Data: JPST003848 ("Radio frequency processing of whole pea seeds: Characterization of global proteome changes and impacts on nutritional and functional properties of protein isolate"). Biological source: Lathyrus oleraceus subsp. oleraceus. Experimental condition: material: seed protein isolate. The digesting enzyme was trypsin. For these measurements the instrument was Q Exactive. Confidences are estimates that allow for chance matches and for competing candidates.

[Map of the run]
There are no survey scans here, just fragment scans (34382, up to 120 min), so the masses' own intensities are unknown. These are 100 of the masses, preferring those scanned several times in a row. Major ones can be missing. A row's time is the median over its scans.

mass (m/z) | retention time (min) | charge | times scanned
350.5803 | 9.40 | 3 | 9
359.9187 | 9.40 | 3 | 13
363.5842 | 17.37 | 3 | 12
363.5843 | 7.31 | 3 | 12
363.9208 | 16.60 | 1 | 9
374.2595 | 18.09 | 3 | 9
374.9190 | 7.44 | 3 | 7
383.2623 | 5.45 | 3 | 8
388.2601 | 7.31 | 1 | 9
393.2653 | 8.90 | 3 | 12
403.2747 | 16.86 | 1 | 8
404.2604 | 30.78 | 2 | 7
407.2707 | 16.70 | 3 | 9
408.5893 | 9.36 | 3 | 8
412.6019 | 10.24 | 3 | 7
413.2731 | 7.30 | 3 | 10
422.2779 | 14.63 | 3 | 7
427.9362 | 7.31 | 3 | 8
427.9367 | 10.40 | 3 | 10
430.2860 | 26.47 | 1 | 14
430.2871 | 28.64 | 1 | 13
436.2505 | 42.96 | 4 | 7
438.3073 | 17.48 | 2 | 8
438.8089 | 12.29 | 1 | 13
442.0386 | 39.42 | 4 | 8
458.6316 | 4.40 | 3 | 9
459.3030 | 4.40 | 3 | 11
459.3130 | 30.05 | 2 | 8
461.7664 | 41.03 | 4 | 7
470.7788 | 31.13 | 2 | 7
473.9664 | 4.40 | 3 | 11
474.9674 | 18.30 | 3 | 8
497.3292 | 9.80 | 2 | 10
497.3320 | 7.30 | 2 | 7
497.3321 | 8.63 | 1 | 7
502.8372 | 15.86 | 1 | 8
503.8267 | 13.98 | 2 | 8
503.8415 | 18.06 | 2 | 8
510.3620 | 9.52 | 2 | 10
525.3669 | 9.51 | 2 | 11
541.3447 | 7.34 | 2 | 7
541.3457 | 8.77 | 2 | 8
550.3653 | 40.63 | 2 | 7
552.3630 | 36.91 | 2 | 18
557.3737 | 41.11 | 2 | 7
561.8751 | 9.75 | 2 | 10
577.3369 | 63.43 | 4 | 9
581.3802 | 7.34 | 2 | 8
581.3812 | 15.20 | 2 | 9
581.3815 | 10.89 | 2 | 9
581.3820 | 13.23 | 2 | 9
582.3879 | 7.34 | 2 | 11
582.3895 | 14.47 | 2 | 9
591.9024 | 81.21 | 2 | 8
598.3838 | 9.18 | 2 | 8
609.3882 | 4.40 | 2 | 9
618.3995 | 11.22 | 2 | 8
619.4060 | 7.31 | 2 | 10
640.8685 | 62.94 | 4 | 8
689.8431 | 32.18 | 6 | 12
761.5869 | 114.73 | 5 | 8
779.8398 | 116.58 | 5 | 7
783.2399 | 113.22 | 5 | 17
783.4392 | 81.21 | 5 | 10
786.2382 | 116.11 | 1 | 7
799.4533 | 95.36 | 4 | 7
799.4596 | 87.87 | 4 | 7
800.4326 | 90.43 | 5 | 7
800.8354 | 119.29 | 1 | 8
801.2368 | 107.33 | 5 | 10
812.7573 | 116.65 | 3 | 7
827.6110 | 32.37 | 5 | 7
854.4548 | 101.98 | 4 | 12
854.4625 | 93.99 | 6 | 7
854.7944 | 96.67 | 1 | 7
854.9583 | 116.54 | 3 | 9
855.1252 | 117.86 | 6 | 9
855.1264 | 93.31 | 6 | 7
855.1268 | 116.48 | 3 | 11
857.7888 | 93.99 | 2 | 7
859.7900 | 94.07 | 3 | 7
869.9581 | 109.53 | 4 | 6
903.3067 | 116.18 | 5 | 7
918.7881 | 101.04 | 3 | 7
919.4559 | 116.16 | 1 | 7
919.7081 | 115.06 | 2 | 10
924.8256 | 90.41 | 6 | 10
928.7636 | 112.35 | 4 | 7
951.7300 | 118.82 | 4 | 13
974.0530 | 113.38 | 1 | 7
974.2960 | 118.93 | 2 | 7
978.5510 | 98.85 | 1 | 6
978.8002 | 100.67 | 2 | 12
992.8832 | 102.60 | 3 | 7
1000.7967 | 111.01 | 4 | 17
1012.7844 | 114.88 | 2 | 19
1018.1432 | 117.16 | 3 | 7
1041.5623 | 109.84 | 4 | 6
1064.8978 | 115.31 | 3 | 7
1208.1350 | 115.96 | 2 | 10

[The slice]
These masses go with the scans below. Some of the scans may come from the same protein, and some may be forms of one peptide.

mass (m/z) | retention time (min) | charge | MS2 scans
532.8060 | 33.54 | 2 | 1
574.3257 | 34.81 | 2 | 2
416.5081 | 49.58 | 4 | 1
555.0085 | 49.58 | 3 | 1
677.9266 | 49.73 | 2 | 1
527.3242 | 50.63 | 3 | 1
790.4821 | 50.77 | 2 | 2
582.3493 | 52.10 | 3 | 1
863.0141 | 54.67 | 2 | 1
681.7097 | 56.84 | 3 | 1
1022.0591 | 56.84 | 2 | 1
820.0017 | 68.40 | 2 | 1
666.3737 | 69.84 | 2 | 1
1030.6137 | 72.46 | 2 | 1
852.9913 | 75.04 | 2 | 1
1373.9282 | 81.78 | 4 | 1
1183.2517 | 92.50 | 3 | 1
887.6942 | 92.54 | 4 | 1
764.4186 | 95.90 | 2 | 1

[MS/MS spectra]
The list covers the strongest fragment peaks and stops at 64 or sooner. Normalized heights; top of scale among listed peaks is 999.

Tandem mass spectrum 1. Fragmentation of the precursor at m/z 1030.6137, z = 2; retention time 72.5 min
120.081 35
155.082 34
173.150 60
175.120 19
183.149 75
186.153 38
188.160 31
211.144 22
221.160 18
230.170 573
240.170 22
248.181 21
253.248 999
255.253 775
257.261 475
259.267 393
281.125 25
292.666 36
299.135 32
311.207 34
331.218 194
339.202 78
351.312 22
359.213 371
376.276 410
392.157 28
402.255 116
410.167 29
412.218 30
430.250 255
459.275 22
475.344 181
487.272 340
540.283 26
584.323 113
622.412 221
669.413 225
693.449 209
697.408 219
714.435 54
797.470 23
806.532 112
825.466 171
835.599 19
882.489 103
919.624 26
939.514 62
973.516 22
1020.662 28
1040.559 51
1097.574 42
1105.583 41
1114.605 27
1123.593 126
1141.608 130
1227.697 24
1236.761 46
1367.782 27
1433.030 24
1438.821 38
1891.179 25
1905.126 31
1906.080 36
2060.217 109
What each peak is:
imm. F: 120.081
internal-GP: 155.082
internal-PI-CO: 183.149
internal-PI: 211.144
intact tag: 230.170
a_1: 331.218
internal-PIQ: 339.202
b_1: 359.213
y_1: 376.276
a_2: 402.255
b_2: 430.250
a_3: 459.275
y_2: 475.344
b_3: 487.272
b_4: 584.323
y_3: 622.412
a_5: 669.413
y_4: 693.449
b_5: 697.408
a_6: 797.470
y_5: 806.532
b_6: 825.466
b_7: 882.489
y_6: 919.624
b_8: 939.514
y_7: 1020.662
b_9: 1040.559
b_10-H2O: 1123.593
b_10: 1141.608
b_12: 1367.782
b_13: 1438.821
parent: 2060.217
Candidate: (+229.16)-EAGPIQGGTTIIAFVK(+229.16)
Confidence: confident, 99%

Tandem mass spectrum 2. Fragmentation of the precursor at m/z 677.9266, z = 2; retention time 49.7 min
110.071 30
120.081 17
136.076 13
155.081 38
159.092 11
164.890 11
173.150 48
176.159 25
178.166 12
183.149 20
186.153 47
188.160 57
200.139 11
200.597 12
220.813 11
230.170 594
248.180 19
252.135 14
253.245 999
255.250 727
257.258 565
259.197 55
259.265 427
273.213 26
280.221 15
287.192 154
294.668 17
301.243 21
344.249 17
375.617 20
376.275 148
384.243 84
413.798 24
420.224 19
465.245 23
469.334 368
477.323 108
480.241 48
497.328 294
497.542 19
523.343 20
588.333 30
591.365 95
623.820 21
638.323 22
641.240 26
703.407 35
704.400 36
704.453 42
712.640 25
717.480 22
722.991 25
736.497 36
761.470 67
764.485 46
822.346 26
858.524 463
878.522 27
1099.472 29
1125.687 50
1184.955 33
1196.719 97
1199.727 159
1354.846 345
What each peak is:
intact tag: 230.170
a_1: 259.197
b_1: 287.192
y_1: 376.275
b_2: 384.243
a_3: 469.334
y_2: 477.323
b_3: 497.328
y_3: 591.365
y_4: 704.453
y_5: 761.470
b_6: 764.485
y_6: 858.524
b_7: 878.522
parent: 1354.846
Candidate: (+229.16)-GPIPGLNTK(+229.16)
Confidence: possible, 50%
Lower-ranked matches: (+229.16)-GPLPGLNTK(+229.16) [possible, 50%]
These differ only by I and L, which have the same mass.

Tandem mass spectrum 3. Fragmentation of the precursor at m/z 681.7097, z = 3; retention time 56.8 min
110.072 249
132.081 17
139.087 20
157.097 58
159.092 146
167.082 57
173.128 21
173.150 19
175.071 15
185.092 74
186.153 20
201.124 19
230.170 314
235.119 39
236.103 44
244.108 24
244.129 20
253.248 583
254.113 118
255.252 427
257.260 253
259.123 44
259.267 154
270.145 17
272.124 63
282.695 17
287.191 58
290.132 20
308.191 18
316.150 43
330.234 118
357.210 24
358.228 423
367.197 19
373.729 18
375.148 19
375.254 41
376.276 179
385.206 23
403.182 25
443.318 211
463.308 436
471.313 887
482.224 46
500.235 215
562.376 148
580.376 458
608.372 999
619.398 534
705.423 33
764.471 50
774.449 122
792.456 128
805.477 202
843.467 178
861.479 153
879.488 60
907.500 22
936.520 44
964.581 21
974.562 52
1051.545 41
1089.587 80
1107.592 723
What each peak is:
imm. H: 110.072
internal-GV: 157.097
imm. W: 159.092
internal-PS-H2O: 167.082
internal-SL-CO: 173.128
internal-SS: 175.071
internal-PS: 185.092
internal-SL: 201.124
intact tag: 230.170
internal-HP: 235.119
internal-WG: 244.108
internal-GVS: 244.129
internal-PSS-H2O: 254.113
internal-PSS: 272.124
b_1: 287.191
internal-SLD: 316.150
a_2: 330.234
b_2: 358.228
internal-MWG: 375.148
y_1: 376.276
internal-PSSL: 385.206
internal-SSLD: 403.182
a_3: 443.318
y_2: 463.308
b_3: 471.313
internal-PSSLD: 500.235
y_3: 562.376
a_4: 580.376
b_4: 608.372
y_4: 619.398
b_5: 705.423
b_6-H2O: 774.449
b_6: 792.456
y_5: 805.477
b_7-H2O: 861.479
b_7: 879.488
y_6: 936.520
b_8-H2O: 974.562
y_7: 1051.545
b_9-H2O: 1089.587
b_9: 1107.592
Candidate: (+229.16)-GALHPSSLDMWGVSK(+229.16)
Confidence: confident, 99%

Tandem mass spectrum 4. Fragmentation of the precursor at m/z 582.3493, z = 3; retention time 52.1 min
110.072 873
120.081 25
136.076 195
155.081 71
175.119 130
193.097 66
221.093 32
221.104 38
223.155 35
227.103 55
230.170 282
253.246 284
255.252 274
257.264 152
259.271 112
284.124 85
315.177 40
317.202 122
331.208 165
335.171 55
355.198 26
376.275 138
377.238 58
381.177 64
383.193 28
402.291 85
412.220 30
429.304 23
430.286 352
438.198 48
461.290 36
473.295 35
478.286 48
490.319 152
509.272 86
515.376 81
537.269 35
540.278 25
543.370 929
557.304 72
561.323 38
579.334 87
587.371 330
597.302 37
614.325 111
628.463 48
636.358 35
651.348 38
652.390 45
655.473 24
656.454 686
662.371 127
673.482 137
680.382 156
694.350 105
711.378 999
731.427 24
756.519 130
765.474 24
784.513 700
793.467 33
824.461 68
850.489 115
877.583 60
What each peak is:
imm. H: 110.072
internal-PG: 155.081
y_1: 175.119
internal-PE: 227.103
intact tag: 230.170
internal-GPE: 284.124
b_1: 317.202
y_3: 331.208
internal-PGPE: 381.177
internal-PEGV: 383.193
a_2: 402.291
b_2: 430.286
internal-PGPEG: 438.198
b_6++: 461.290
a_3: 515.376
internal-PGPEGV: 537.269
y_5-NH3: 540.278
b_3: 543.370
y_5: 557.304
y_6-NH3: 597.302
y_6: 614.325
a_4: 628.463
b_4: 656.454
y_7-NH3: 694.350
y_7: 711.378
a_5: 756.519
b_5: 784.513
y_8: 824.461
Candidate: (+229.16)-SILIQHIPGPEGVR
Confidence: confident, 99%
Likely co-fragmented peptide: (+229.16)-FTTTIGYGSPNK(+229.16) (3+, m/z 582.00): y_1 376.275, b_2 478.286, y_2 490.319, b_3 579.334, y_3 587.371, b_4 680.382, y_5 731.427, b_5 793.467, b_6 850.489

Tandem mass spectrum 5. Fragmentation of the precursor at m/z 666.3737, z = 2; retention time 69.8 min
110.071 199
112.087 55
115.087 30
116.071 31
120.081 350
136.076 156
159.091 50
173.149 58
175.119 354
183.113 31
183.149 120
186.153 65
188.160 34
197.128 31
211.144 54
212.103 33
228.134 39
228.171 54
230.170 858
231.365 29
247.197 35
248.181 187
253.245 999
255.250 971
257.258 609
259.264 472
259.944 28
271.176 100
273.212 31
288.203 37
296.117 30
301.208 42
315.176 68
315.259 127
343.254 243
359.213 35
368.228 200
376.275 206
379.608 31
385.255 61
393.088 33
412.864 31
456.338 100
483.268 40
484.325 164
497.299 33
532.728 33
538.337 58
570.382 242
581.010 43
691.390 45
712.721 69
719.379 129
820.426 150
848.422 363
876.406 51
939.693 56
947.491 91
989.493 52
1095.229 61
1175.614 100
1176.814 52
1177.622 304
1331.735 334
What each peak is:
imm. R-NH3: 112.087
y_1: 175.119
intact tag: 230.170
y_2-NH3: 271.176
y_2: 288.203
a_1: 315.259
b_1: 343.254
y_3-NH3: 368.228
y_3: 385.255
internal-NC[+45.9877]E: 393.088
b_2: 456.338
y_4: 484.325
b_3: 570.382
b_4: 719.379
a_5: 820.426
b_5: 848.422
y_7: 876.406
b_6: 947.491
y_8: 989.493
parent: 1331.735
Candidate: [+229.1629]-LLNC[+45.9877]EVPLR
Confidence: probable, 90%

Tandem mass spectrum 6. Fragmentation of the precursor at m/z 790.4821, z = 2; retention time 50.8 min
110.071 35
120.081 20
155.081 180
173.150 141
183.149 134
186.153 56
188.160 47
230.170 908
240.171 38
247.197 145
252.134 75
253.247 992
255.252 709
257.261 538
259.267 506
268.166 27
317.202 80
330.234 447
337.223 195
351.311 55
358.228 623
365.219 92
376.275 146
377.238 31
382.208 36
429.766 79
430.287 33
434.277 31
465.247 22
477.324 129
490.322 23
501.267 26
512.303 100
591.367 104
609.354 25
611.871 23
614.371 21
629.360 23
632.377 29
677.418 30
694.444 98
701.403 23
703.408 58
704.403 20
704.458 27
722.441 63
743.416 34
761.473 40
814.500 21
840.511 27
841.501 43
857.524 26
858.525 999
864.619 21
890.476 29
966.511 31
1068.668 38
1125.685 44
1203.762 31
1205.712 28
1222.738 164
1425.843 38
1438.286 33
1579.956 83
What each peak is:
intact tag: 230.170
internal-PGP: 252.134
internal-GPI: 268.166
a_1: 330.234
b_1: 358.228
internal-PGPI: 365.219
y_1: 376.275
internal-PGLN: 382.208
y_6++: 429.766
y_2: 477.324
b_3: 512.303
y_3: 591.367
b_4: 609.354
y_10++: 611.871
a_5: 694.444
y_4: 704.458
b_5: 722.441
y_5: 761.473
y_6-H2O: 840.511
y_6-NH3: 841.501
y_6: 858.525
y_8: 1068.668
y_9: 1125.685
y_10-NH3: 1205.712
y_10: 1222.738
parent: 1579.956
Candidate: (+229.16)-QPGPIPGLNTK(+229.16)
Confidence: possible, 50%
Lower-ranked matches: (+229.16)-QPGPLPGLNTK(+229.16) [possible, 50%]
These differ only by I and L, which have the same mass.

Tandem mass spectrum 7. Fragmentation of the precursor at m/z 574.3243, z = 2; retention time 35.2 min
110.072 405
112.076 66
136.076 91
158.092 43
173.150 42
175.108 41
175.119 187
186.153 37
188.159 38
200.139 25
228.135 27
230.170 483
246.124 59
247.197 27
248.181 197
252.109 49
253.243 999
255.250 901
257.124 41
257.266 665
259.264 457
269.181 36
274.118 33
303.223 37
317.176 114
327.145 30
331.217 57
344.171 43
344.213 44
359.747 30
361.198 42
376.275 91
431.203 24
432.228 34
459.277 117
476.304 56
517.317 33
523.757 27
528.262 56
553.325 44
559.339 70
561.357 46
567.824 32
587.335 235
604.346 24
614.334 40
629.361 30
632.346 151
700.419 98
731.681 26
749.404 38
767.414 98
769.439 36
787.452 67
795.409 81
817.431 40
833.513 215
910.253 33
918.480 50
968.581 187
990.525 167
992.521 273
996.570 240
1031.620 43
What each peak is:
y_1-NH3: 158.092
y_1: 175.119
intact tag: 230.170
a_1: 303.223
b_1: 331.217
y_2-NH3: 344.171
y_2: 361.198
y_3-NH3: 431.203
b_2: 459.277
a_3: 559.339
b_3: 587.335
b_4: 700.419
b_5-H2O: 769.439
b_5: 787.452
y_6: 817.431
Candidate: (+229.16)-TQQISWR
Confidence: probable, 90%

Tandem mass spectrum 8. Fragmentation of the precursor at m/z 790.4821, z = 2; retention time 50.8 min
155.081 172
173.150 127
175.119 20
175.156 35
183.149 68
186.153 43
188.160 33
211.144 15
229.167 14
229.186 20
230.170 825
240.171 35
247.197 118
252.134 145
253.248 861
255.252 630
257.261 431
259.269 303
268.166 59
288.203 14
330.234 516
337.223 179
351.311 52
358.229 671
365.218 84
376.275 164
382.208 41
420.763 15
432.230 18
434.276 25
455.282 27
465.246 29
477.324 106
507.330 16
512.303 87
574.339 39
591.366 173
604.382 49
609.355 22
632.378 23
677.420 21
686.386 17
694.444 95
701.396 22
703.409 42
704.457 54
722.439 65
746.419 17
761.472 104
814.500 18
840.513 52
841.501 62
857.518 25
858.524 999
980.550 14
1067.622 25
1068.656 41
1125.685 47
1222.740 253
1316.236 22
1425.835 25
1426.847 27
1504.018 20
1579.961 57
What each peak is:
internal-PG: 155.081
internal-PI-CO: 183.149
internal-PI: 211.144
intact tag: 230.170
internal-PGP: 252.134
internal-GPI: 268.166
a_1: 330.234
b_1: 358.229
internal-PGPI: 365.218
y_1: 376.275
internal-PGLN: 382.208
y_6-H2O++: 420.763
b_2: 455.282
y_2: 477.324
b_3: 512.303
y_3-NH3: 574.339
y_3: 591.366
b_4: 609.355
a_5: 694.444
y_4: 704.457
b_5: 722.439
y_5: 761.472
y_6-H2O: 840.513
y_6-NH3: 841.501
y_6: 858.524
y_8: 1068.656
y_9: 1125.685
y_10: 1222.740
parent: 1579.961
Candidate: (+229.16)-QPGPIPGLNTK(+229.16)
Confidence: possible, 50%
Lower-ranked matches: (+229.16)-QPGPLPGLNTK(+229.16) [possible, 50%]
These differ only by I and L, which have the same mass.

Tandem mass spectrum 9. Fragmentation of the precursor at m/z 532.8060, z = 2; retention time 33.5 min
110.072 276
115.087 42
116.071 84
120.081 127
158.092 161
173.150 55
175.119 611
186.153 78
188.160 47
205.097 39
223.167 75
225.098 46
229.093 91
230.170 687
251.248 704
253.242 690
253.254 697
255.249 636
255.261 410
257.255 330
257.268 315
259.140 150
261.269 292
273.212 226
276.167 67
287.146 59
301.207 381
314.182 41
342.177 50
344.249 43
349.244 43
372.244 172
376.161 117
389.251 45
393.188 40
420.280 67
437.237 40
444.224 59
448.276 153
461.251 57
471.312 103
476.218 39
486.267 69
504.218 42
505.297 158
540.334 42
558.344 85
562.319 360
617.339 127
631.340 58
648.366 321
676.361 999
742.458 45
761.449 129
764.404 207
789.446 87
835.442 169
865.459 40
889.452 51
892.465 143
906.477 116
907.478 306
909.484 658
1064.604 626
What each peak is:
imm. F: 120.081
y_1-NH3: 158.092
y_1: 175.119
internal-GGN: 229.093
intact tag: 230.170
y_2-NH3: 259.140
a_1: 273.212
y_2: 276.167
b_1: 301.207
internal-GGNI: 342.177
internal-FGGN: 376.161
y_3: 389.251
a_2: 420.280
b_2: 448.276
y_4-NH3: 486.267
b_3: 505.297
b_4: 562.319
y_6: 617.339
a_5: 648.366
b_5: 676.361
a_6: 761.449
y_7: 764.404
b_6: 789.446
parent: 1064.604
Candidate: (+229.16)-AFGGNITR
Confidence: confident, 99%

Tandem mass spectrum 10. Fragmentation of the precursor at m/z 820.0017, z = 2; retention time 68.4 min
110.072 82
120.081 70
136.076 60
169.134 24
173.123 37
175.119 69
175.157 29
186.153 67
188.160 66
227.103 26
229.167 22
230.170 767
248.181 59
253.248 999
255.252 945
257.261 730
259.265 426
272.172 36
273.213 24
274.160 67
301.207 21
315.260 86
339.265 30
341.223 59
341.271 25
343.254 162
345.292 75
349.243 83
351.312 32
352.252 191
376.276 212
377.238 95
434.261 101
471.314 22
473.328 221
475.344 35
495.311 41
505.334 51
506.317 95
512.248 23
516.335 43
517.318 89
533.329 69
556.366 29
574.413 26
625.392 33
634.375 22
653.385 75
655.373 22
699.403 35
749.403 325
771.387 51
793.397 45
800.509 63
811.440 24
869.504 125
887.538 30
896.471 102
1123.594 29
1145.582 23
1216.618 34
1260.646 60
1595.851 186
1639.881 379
What each peak is:
imm. F: 120.081
imm. Y: 136.076
intact tag: 230.170
a_1: 315.260
b_1: 343.254
y_1: 376.276
y_2: 475.344
b_2: 506.317
y_3: 574.413
a_3: 625.392
b_3: 653.385
y_5: 800.509
y_6: 887.538
Candidate: (+229.16)-IYFVSPEVVK(+229.16)
Confidence: probable, 85%

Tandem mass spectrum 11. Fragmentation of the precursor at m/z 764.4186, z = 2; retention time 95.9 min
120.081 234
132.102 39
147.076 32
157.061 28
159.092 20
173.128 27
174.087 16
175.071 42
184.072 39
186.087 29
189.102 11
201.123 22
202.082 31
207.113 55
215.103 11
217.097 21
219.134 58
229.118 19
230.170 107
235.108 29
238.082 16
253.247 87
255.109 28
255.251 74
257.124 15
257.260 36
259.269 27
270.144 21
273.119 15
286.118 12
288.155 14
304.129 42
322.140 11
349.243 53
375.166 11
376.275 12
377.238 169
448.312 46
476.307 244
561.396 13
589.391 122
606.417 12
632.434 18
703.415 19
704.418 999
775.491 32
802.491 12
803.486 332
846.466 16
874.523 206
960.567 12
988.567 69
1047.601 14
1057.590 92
What each peak is:
imm. F: 120.081
y_1: 132.102
internal-SS-CO: 147.076
internal-SS-H2O: 157.061
internal-NS-CO: 174.087
internal-SS: 175.071
internal-NS-H2O: 184.072
internal-AN: 186.087
y_2-H2O: 201.123
internal-NS: 202.082
internal-SF-CO: 207.113
internal-DV: 215.103
internal-SF-H2O: 217.097
y_2: 219.134
internal-ID: 229.118
intact tag: 230.170
internal-SF: 235.108
internal-ANS-H2O: 255.109
internal-ANS: 273.119
y_3-H2O: 288.155
internal-SFS-H2O: 304.129
internal-SFS: 322.140
a_1: 349.243
b_1: 377.238
a_2: 448.312
b_2: 476.307
a_3: 561.396
b_3: 589.391
b_4: 704.418
a_5: 775.491
b_5: 803.486
b_6: 874.523
a_7: 960.567
b_7: 988.567
b_8-H2O: 1057.590
Candidate: (+229.16)-FVIDVANSFSSL
Confidence: confident, 99%

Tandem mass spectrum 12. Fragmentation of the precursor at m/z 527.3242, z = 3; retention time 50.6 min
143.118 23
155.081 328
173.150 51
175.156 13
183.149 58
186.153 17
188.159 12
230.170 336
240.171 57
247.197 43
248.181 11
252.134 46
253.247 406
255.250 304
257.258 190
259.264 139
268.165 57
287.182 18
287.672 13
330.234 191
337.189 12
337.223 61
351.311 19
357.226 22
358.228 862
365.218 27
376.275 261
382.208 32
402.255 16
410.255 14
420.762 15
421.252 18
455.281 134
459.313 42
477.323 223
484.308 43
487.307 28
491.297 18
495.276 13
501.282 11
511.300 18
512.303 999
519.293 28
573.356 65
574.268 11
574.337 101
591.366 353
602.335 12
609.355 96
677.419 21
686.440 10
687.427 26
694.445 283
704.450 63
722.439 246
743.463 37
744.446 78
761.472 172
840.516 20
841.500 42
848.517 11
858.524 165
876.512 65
What each peak is:
internal-PG: 155.081
intact tag: 230.170
internal-PGP: 252.134
internal-GPI: 268.165
y_3-H2O++: 287.182
y_3-NH3++: 287.672
a_1: 330.234
b_1: 358.228
internal-PGPI: 365.218
y_1: 376.275
internal-PGLN: 382.208
y_6-H2O++: 420.762
y_6-NH3++: 421.252
b_2: 455.281
y_2-H2O: 459.313
y_2: 477.323
a_3: 484.308
b_3-NH3: 495.276
b_3: 512.303
internal-PGPIPG: 519.293
y_3-H2O: 573.356
y_3-NH3: 574.337
y_3: 591.366
b_4: 609.355
y_4-H2O: 686.440
y_4-NH3: 687.427
a_5: 694.445
y_4: 704.450
b_5: 722.439
y_5-H2O: 743.463
y_5-NH3: 744.446
y_5: 761.472
y_6-H2O: 840.516
y_6-NH3: 841.500
a_7: 848.517
y_6: 858.524
b_7: 876.512
Candidate: (+229.16)-QPGPIPGLNTK(+229.16)
Confidence: possible, 50%
Lower-ranked matches: (+229.16)-QPGPLPGLNTK(+229.16) [possible, 50%]
These differ only by I and L, which have the same mass.

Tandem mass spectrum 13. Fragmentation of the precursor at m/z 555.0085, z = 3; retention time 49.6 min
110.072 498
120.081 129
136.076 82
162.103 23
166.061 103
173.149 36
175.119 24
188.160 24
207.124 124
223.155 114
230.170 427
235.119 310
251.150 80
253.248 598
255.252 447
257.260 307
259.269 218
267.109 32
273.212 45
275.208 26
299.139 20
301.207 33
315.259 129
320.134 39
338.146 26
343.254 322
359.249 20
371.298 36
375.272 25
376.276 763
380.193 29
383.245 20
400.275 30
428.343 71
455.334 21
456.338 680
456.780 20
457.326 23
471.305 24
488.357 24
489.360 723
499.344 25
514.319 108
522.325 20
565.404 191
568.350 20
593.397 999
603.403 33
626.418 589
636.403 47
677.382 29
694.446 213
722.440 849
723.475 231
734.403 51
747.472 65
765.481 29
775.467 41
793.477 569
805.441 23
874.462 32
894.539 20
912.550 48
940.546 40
What each peak is:
imm. H: 110.072
imm. F: 120.081
internal-PH-CO: 207.124
internal-IH-CO: 223.155
intact tag: 230.170
internal-PH: 235.119
internal-IH: 251.150
internal-HE: 267.109
a_1: 315.259
internal-HEA-H2O: 320.134
internal-HEA: 338.146
b_1: 343.254
y_1-NH3: 359.249
y_1: 376.276
internal-IHE: 380.193
a_2: 428.343
b_2: 456.338
y_2: 489.360
a_3: 565.404
b_3: 593.397
y_3: 626.418
a_4: 694.446
b_4: 722.440
y_4: 723.475
a_5: 765.481
b_5-H2O: 775.467
b_5: 793.477
a_6: 912.550
b_6: 940.546
Candidate: (+229.16)-LIHEAFPHIK(+229.16)
Confidence: confident, 99%

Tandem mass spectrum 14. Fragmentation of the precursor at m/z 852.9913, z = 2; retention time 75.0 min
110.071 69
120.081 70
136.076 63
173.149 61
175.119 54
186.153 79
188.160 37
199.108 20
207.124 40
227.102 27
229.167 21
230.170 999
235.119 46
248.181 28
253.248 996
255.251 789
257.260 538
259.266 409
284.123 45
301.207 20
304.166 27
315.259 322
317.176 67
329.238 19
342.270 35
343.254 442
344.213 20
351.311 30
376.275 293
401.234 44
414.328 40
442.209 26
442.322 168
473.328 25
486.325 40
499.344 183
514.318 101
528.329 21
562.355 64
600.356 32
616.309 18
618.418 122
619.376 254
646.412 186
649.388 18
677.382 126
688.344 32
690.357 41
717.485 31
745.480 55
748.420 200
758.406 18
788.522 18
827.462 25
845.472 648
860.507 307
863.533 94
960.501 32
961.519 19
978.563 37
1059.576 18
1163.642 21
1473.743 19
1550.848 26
What each peak is:
imm. F: 120.081
intact tag: 230.170
internal-PEG: 284.123
internal-VGF: 304.166
a_1: 315.259
b_1: 343.254
y_1: 376.275
a_2: 414.328
b_2: 442.322
b_3: 499.344
y_2: 562.355
a_4: 618.418
y_3: 619.376
b_4: 646.412
a_5: 717.485
b_5: 745.480
y_4: 748.420
y_5-H2O: 827.462
y_5: 845.472
b_6: 860.507
y_6: 960.501
y_7: 1059.576
Candidate: (+229.16)-IVGFVDPEGWK(+229.16)
Confidence: confident, 99%

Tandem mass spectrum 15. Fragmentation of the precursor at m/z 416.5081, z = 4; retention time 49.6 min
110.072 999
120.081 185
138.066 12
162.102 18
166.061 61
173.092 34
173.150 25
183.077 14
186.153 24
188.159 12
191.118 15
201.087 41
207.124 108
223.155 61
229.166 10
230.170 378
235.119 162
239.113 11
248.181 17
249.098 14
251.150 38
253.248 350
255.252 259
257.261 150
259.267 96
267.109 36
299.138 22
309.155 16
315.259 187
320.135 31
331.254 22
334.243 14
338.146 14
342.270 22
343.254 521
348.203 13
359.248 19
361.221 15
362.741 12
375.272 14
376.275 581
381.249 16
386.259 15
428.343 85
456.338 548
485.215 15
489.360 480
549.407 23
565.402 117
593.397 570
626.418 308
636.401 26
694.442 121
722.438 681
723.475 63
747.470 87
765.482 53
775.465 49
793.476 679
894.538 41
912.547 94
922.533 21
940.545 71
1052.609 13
The same neutral mass as scan 13, in a different charge state and at about the same time. The peaks in common include scan 13's b_3, b_4, b_5, b_6, y_1, y_2, y_3 and y_4.
What each peak is:
imm. H: 110.072
imm. F: 120.081
internal-EA-CO: 173.092
internal-EA-H2O: 183.077
internal-EA: 201.087
internal-PH-CO: 207.124
internal-IH-CO: 223.155
intact tag: 230.170
internal-PH: 235.119
internal-HE-CO: 239.113
internal-HE-H2O: 249.098
internal-IH: 251.150
internal-HE: 267.109
a_1: 315.259
internal-HEA-H2O: 320.135
internal-HEA: 338.146
b_1: 343.254
internal-PHI: 348.203
y_1-NH3: 359.248
y_1: 376.275
a_2: 428.343
b_2: 456.338
internal-HEAF: 485.215
y_2: 489.360
a_3: 565.402
b_3: 593.397
y_3: 626.418
a_4: 694.442
b_4: 722.438
y_4: 723.475
a_5: 765.482
b_5-H2O: 775.465
b_5: 793.476
a_6: 912.547
b_6-H2O: 922.533
b_6: 940.545
y_7-H2O: 1052.609
Candidate: (+229.16)-LIHEAFPHIK(+229.16)
Confidence: confident, 99%

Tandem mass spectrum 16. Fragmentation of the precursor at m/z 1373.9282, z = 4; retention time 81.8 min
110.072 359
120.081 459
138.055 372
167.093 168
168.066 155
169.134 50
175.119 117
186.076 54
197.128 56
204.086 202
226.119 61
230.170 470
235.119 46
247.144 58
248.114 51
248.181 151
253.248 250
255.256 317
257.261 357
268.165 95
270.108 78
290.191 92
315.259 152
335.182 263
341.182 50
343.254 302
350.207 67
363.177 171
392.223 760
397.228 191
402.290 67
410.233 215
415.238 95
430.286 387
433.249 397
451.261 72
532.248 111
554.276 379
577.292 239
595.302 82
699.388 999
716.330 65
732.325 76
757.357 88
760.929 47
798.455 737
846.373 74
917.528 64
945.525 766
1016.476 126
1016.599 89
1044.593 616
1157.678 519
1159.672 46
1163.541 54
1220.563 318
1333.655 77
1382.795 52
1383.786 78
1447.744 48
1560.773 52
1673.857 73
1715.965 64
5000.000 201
What each peak is: none
Candidate: no confident match

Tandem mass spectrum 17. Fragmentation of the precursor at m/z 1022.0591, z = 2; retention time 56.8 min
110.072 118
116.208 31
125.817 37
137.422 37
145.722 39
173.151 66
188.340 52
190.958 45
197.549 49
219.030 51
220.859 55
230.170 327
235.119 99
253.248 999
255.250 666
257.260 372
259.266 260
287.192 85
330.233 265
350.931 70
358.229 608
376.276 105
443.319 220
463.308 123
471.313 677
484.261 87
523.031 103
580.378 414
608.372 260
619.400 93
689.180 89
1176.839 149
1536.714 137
The same neutral mass as scan 3, at another charge and at about the same time. The peaks in common include that scan's b_1, b_2, b_3, b_4, y_1, y_2 and y_4.
What each peak is:
imm. H: 110.072
intact tag: 230.170
b_1: 287.192
a_2: 330.233
b_2: 358.229
y_1: 376.276
a_3: 443.319
y_2: 463.308
b_3: 471.313
a_4: 580.378
b_4: 608.372
y_4: 619.400
Candidate: (+229.16)-GALHPSSLDMWGVSK(+229.16)
Confidence: confident, 99%

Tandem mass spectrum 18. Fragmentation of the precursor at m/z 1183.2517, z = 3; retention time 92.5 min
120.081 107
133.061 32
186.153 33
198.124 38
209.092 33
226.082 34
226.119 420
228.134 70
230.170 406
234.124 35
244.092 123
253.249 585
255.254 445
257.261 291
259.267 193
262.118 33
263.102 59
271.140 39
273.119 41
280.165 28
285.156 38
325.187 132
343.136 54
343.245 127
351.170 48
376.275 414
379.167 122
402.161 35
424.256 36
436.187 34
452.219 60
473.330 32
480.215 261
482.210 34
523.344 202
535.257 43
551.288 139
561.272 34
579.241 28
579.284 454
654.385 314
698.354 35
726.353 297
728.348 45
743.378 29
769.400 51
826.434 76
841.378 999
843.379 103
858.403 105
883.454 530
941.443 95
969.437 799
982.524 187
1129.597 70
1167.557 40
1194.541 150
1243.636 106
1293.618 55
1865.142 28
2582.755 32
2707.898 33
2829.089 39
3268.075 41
What each peak is:
imm. F: 120.081
internal-QP-CO: 198.124
internal-QP: 226.119
internal-QV: 228.134
intact tag: 230.170
internal-NF-CO: 234.124
internal-DQ: 244.092
internal-NF: 262.118
internal-FD: 263.102
internal-VGN: 271.140
internal-TGN: 273.119
internal-GNL: 285.156
internal-PQV: 325.187
a_1: 351.170
y_1: 376.275
b_1: 379.167
internal-TGNE: 402.161
internal-PQVV: 424.256
a_2: 452.219
b_2: 480.215
y_2: 523.344
a_3: 551.288
b_3-H2O: 561.272
b_3: 579.284
y_3: 654.385
a_4: 698.354
b_4: 726.353
y_5: 826.434
b_5: 841.378
y_6: 883.454
a_6: 941.443
b_6: 969.437
y_7: 982.524
y_8: 1129.597
b_8: 1194.541
y_9: 1243.636
b_9: 1293.618
Candidate: [+229.1629]-C[+45.9877]TVFDQPQVVGNLTGNENLNFVGGDMFK[+229.1629]
Confidence: probable, 90%

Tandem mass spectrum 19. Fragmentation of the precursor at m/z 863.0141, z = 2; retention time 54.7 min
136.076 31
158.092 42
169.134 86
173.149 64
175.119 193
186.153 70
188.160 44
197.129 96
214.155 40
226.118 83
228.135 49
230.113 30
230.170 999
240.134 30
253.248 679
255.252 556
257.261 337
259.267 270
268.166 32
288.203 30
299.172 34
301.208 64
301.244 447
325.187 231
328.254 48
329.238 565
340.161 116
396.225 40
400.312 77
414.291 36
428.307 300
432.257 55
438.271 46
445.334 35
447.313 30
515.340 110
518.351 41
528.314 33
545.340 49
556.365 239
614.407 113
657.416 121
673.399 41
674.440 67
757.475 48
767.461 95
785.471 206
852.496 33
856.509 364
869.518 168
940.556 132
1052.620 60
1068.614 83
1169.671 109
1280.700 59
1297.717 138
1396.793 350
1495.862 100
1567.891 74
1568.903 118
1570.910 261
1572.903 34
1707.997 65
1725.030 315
What each peak is:
y_1-NH3: 158.092
internal-PV-CO: 169.134
y_1: 175.119
internal-PV: 197.129
internal-VQ: 228.135
internal-QT: 230.113
intact tag: 230.170
internal-APV: 268.166
y_2: 288.203
internal-QLG: 299.172
a_1: 301.244
internal-PVQ: 325.187
b_1: 329.238
internal-QAPV: 396.225
a_2: 400.312
b_2: 428.307
y_4: 432.257
internal-PVQL: 438.271
y_5-NH3: 528.314
y_5: 545.340
b_3: 556.365
b_4: 657.416
y_6: 673.399
a_5: 757.475
b_5-H2O: 767.461
b_5: 785.471
y_8-NH3: 852.496
b_6: 856.509
y_8: 869.518
y_9: 940.556
b_8: 1052.620
y_10: 1068.614
y_11: 1169.671
y_12-NH3: 1280.700
y_12: 1297.717
y_13: 1396.793
parent: 1725.030
Candidate: (+229.16)-VVQTQAPVQLGSLR
Confidence: confident, 99%

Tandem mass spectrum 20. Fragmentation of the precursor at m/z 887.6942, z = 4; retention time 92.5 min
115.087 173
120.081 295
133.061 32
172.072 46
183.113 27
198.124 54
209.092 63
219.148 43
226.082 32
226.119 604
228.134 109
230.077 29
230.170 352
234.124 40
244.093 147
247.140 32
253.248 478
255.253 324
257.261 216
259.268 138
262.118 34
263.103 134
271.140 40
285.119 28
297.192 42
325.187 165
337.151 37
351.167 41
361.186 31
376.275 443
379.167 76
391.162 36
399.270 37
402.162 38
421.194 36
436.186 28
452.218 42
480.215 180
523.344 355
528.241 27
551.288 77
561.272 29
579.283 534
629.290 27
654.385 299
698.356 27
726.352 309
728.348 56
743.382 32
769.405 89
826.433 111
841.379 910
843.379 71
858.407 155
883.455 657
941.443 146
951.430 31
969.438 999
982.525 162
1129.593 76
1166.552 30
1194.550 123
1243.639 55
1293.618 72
Same neutral mass as scan 18, in a different charge state and at about the same time. Recurring here: scan 18's y_1, y_2, y_3, y_5, y_6, y_7, y_8 and y_9.
What each peak is:
imm. F: 120.081
internal-GN: 172.072
internal-QP-CO: 198.124
internal-QP: 226.119
internal-QV: 228.134
internal-GGD: 230.077
intact tag: 230.170
internal-NF-CO: 234.124
internal-DQ: 244.093
internal-NF: 262.118
internal-FD: 263.103
internal-VGN: 271.140
internal-PQV: 325.187
internal-NFV: 361.186
y_1: 376.275
b_1: 379.167
internal-FDQ: 391.162
internal-TGNE: 402.162
a_2: 452.218
b_2: 480.215
y_2: 523.344
a_3: 551.288
b_3-H2O: 561.272
b_3: 579.283
y_3: 654.385
a_4: 698.356
b_4: 726.352
y_4: 769.405
y_5: 826.433
b_5: 841.379
y_6: 883.455
a_6: 941.443
b_6-H2O: 951.430
b_6: 969.438
y_7: 982.525
y_8: 1129.593
a_8: 1166.552
b_8: 1194.550
y_9: 1243.639
b_9: 1293.618
Candidate: [+229.1629]-C[+45.9877]TVFDQPQVVGNLTGNENLNFVGGDMFK[+229.1629]
Confidence: probable, 90%

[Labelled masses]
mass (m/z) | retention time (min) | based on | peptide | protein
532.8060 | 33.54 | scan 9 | (+229.16)-AFGGNITR | lactoylglutathione lyase (A0A9D5AMM0)
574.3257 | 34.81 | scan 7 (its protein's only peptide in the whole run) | (+229.16)-TQQISWR | 26S proteasome non-ATPase regulatory subunit 7 A (A0A9D4YBK0) (rests on one peptide)
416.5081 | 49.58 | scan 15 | (+229.16)-LIHEAFPHIK(+229.16) | HMM1 (or a close relative)
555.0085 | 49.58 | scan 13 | (+229.16)-LIHEAFPHIK(+229.16) | HMM1 (or a close relative)
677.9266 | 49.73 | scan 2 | (+229.16)-GPIPGLNTK(+229.16) (I or L uncertain) | lactoylglutathione lyase (A0A9D5AMM0)
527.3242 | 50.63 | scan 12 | (+229.16)-QPGPIPGLNTK(+229.16) (I or L uncertain) | lactoylglutathione lyase (A0A9D5AMM0)
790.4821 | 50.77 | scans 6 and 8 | (+229.16)-QPGPIPGLNTK(+229.16) (I or L uncertain) | lactoylglutathione lyase (A0A9D5AMM0)
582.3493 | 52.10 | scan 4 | (+229.16)-SILIQHIPGPEGVR | a variant or close relative of NAD-dependent epimerase/dehydratase domain-containing protein (A0A9D4WA96)
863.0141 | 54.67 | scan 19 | (+229.16)-VVQTQAPVQLGSLR | NAD-dependent epimerase/dehydratase domain-containing protein (A0A9D4WA96)
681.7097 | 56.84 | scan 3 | (+229.16)-GALHPSSLDMWGVSK(+229.16) | HMM1
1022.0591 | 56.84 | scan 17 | (+229.16)-GALHPSSLDMWGVSK(+229.16) | HMM1
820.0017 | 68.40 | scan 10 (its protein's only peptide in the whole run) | (+229.16)-IYFVSPEVVK(+229.16) | PYRB2 (or a close relative) (rests on one peptide)
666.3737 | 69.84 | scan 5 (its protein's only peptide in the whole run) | [+229.1629]-LLNC[+45.9877]EVPLR | NADH dehydrogenase [ubiquinone] iron-sulfur protein 2 (A0A9D4WYW1) (rests on one peptide)
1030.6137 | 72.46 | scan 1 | (+229.16)-EAGPIQGGTTIIAFVK(+229.16) | lactoylglutathione lyase (A0A9D5AMM0)
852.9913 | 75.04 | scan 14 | (+229.16)-IVGFVDPEGWK(+229.16) | lactoylglutathione lyase (A0A9D5AMM0)
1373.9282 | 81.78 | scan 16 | unlabelled | -
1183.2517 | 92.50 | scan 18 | [+229.1629]-C[+45.9877]TVFDQPQVVGNLTGNENLNFVGGDMFK[+229.1629] | HMM1
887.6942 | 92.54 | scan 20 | [+229.1629]-C[+45.9877]TVFDQPQVVGNLTGNENLNFVGGDMFK[+229.1629] | HMM1
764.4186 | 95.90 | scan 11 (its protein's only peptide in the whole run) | (+229.16)-FVIDVANSFSSL | Cinnamoyl-Coa reductase (A0A9D4VK91) (rests on one peptide)

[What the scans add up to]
- Scans 1, 2, 6, 8, 9, 12 and 14: 5 peptides of lactoylglutathione lyase (KIW84_040171, A0A9D5AMM0). These scans cover residues 105-128 and 247-268 of its 282 residues.
- Scans 3, 13, 15, 17, 18 and 20: 3 peptides of (+)-6a-hydroxymaackiain 3-O-methyltransferase 1 (HMM1, O24305). These scans cover residues 123-137 and 212-249 of its 360 residues. 1 of the peptides could also come from a close relative.
- Scans 4 and 19: 2 peptides of NAD-dependent epimerase/dehydratase domain-containing protein (KIW84_063948, A0A9D4WA96) or of its close relatives.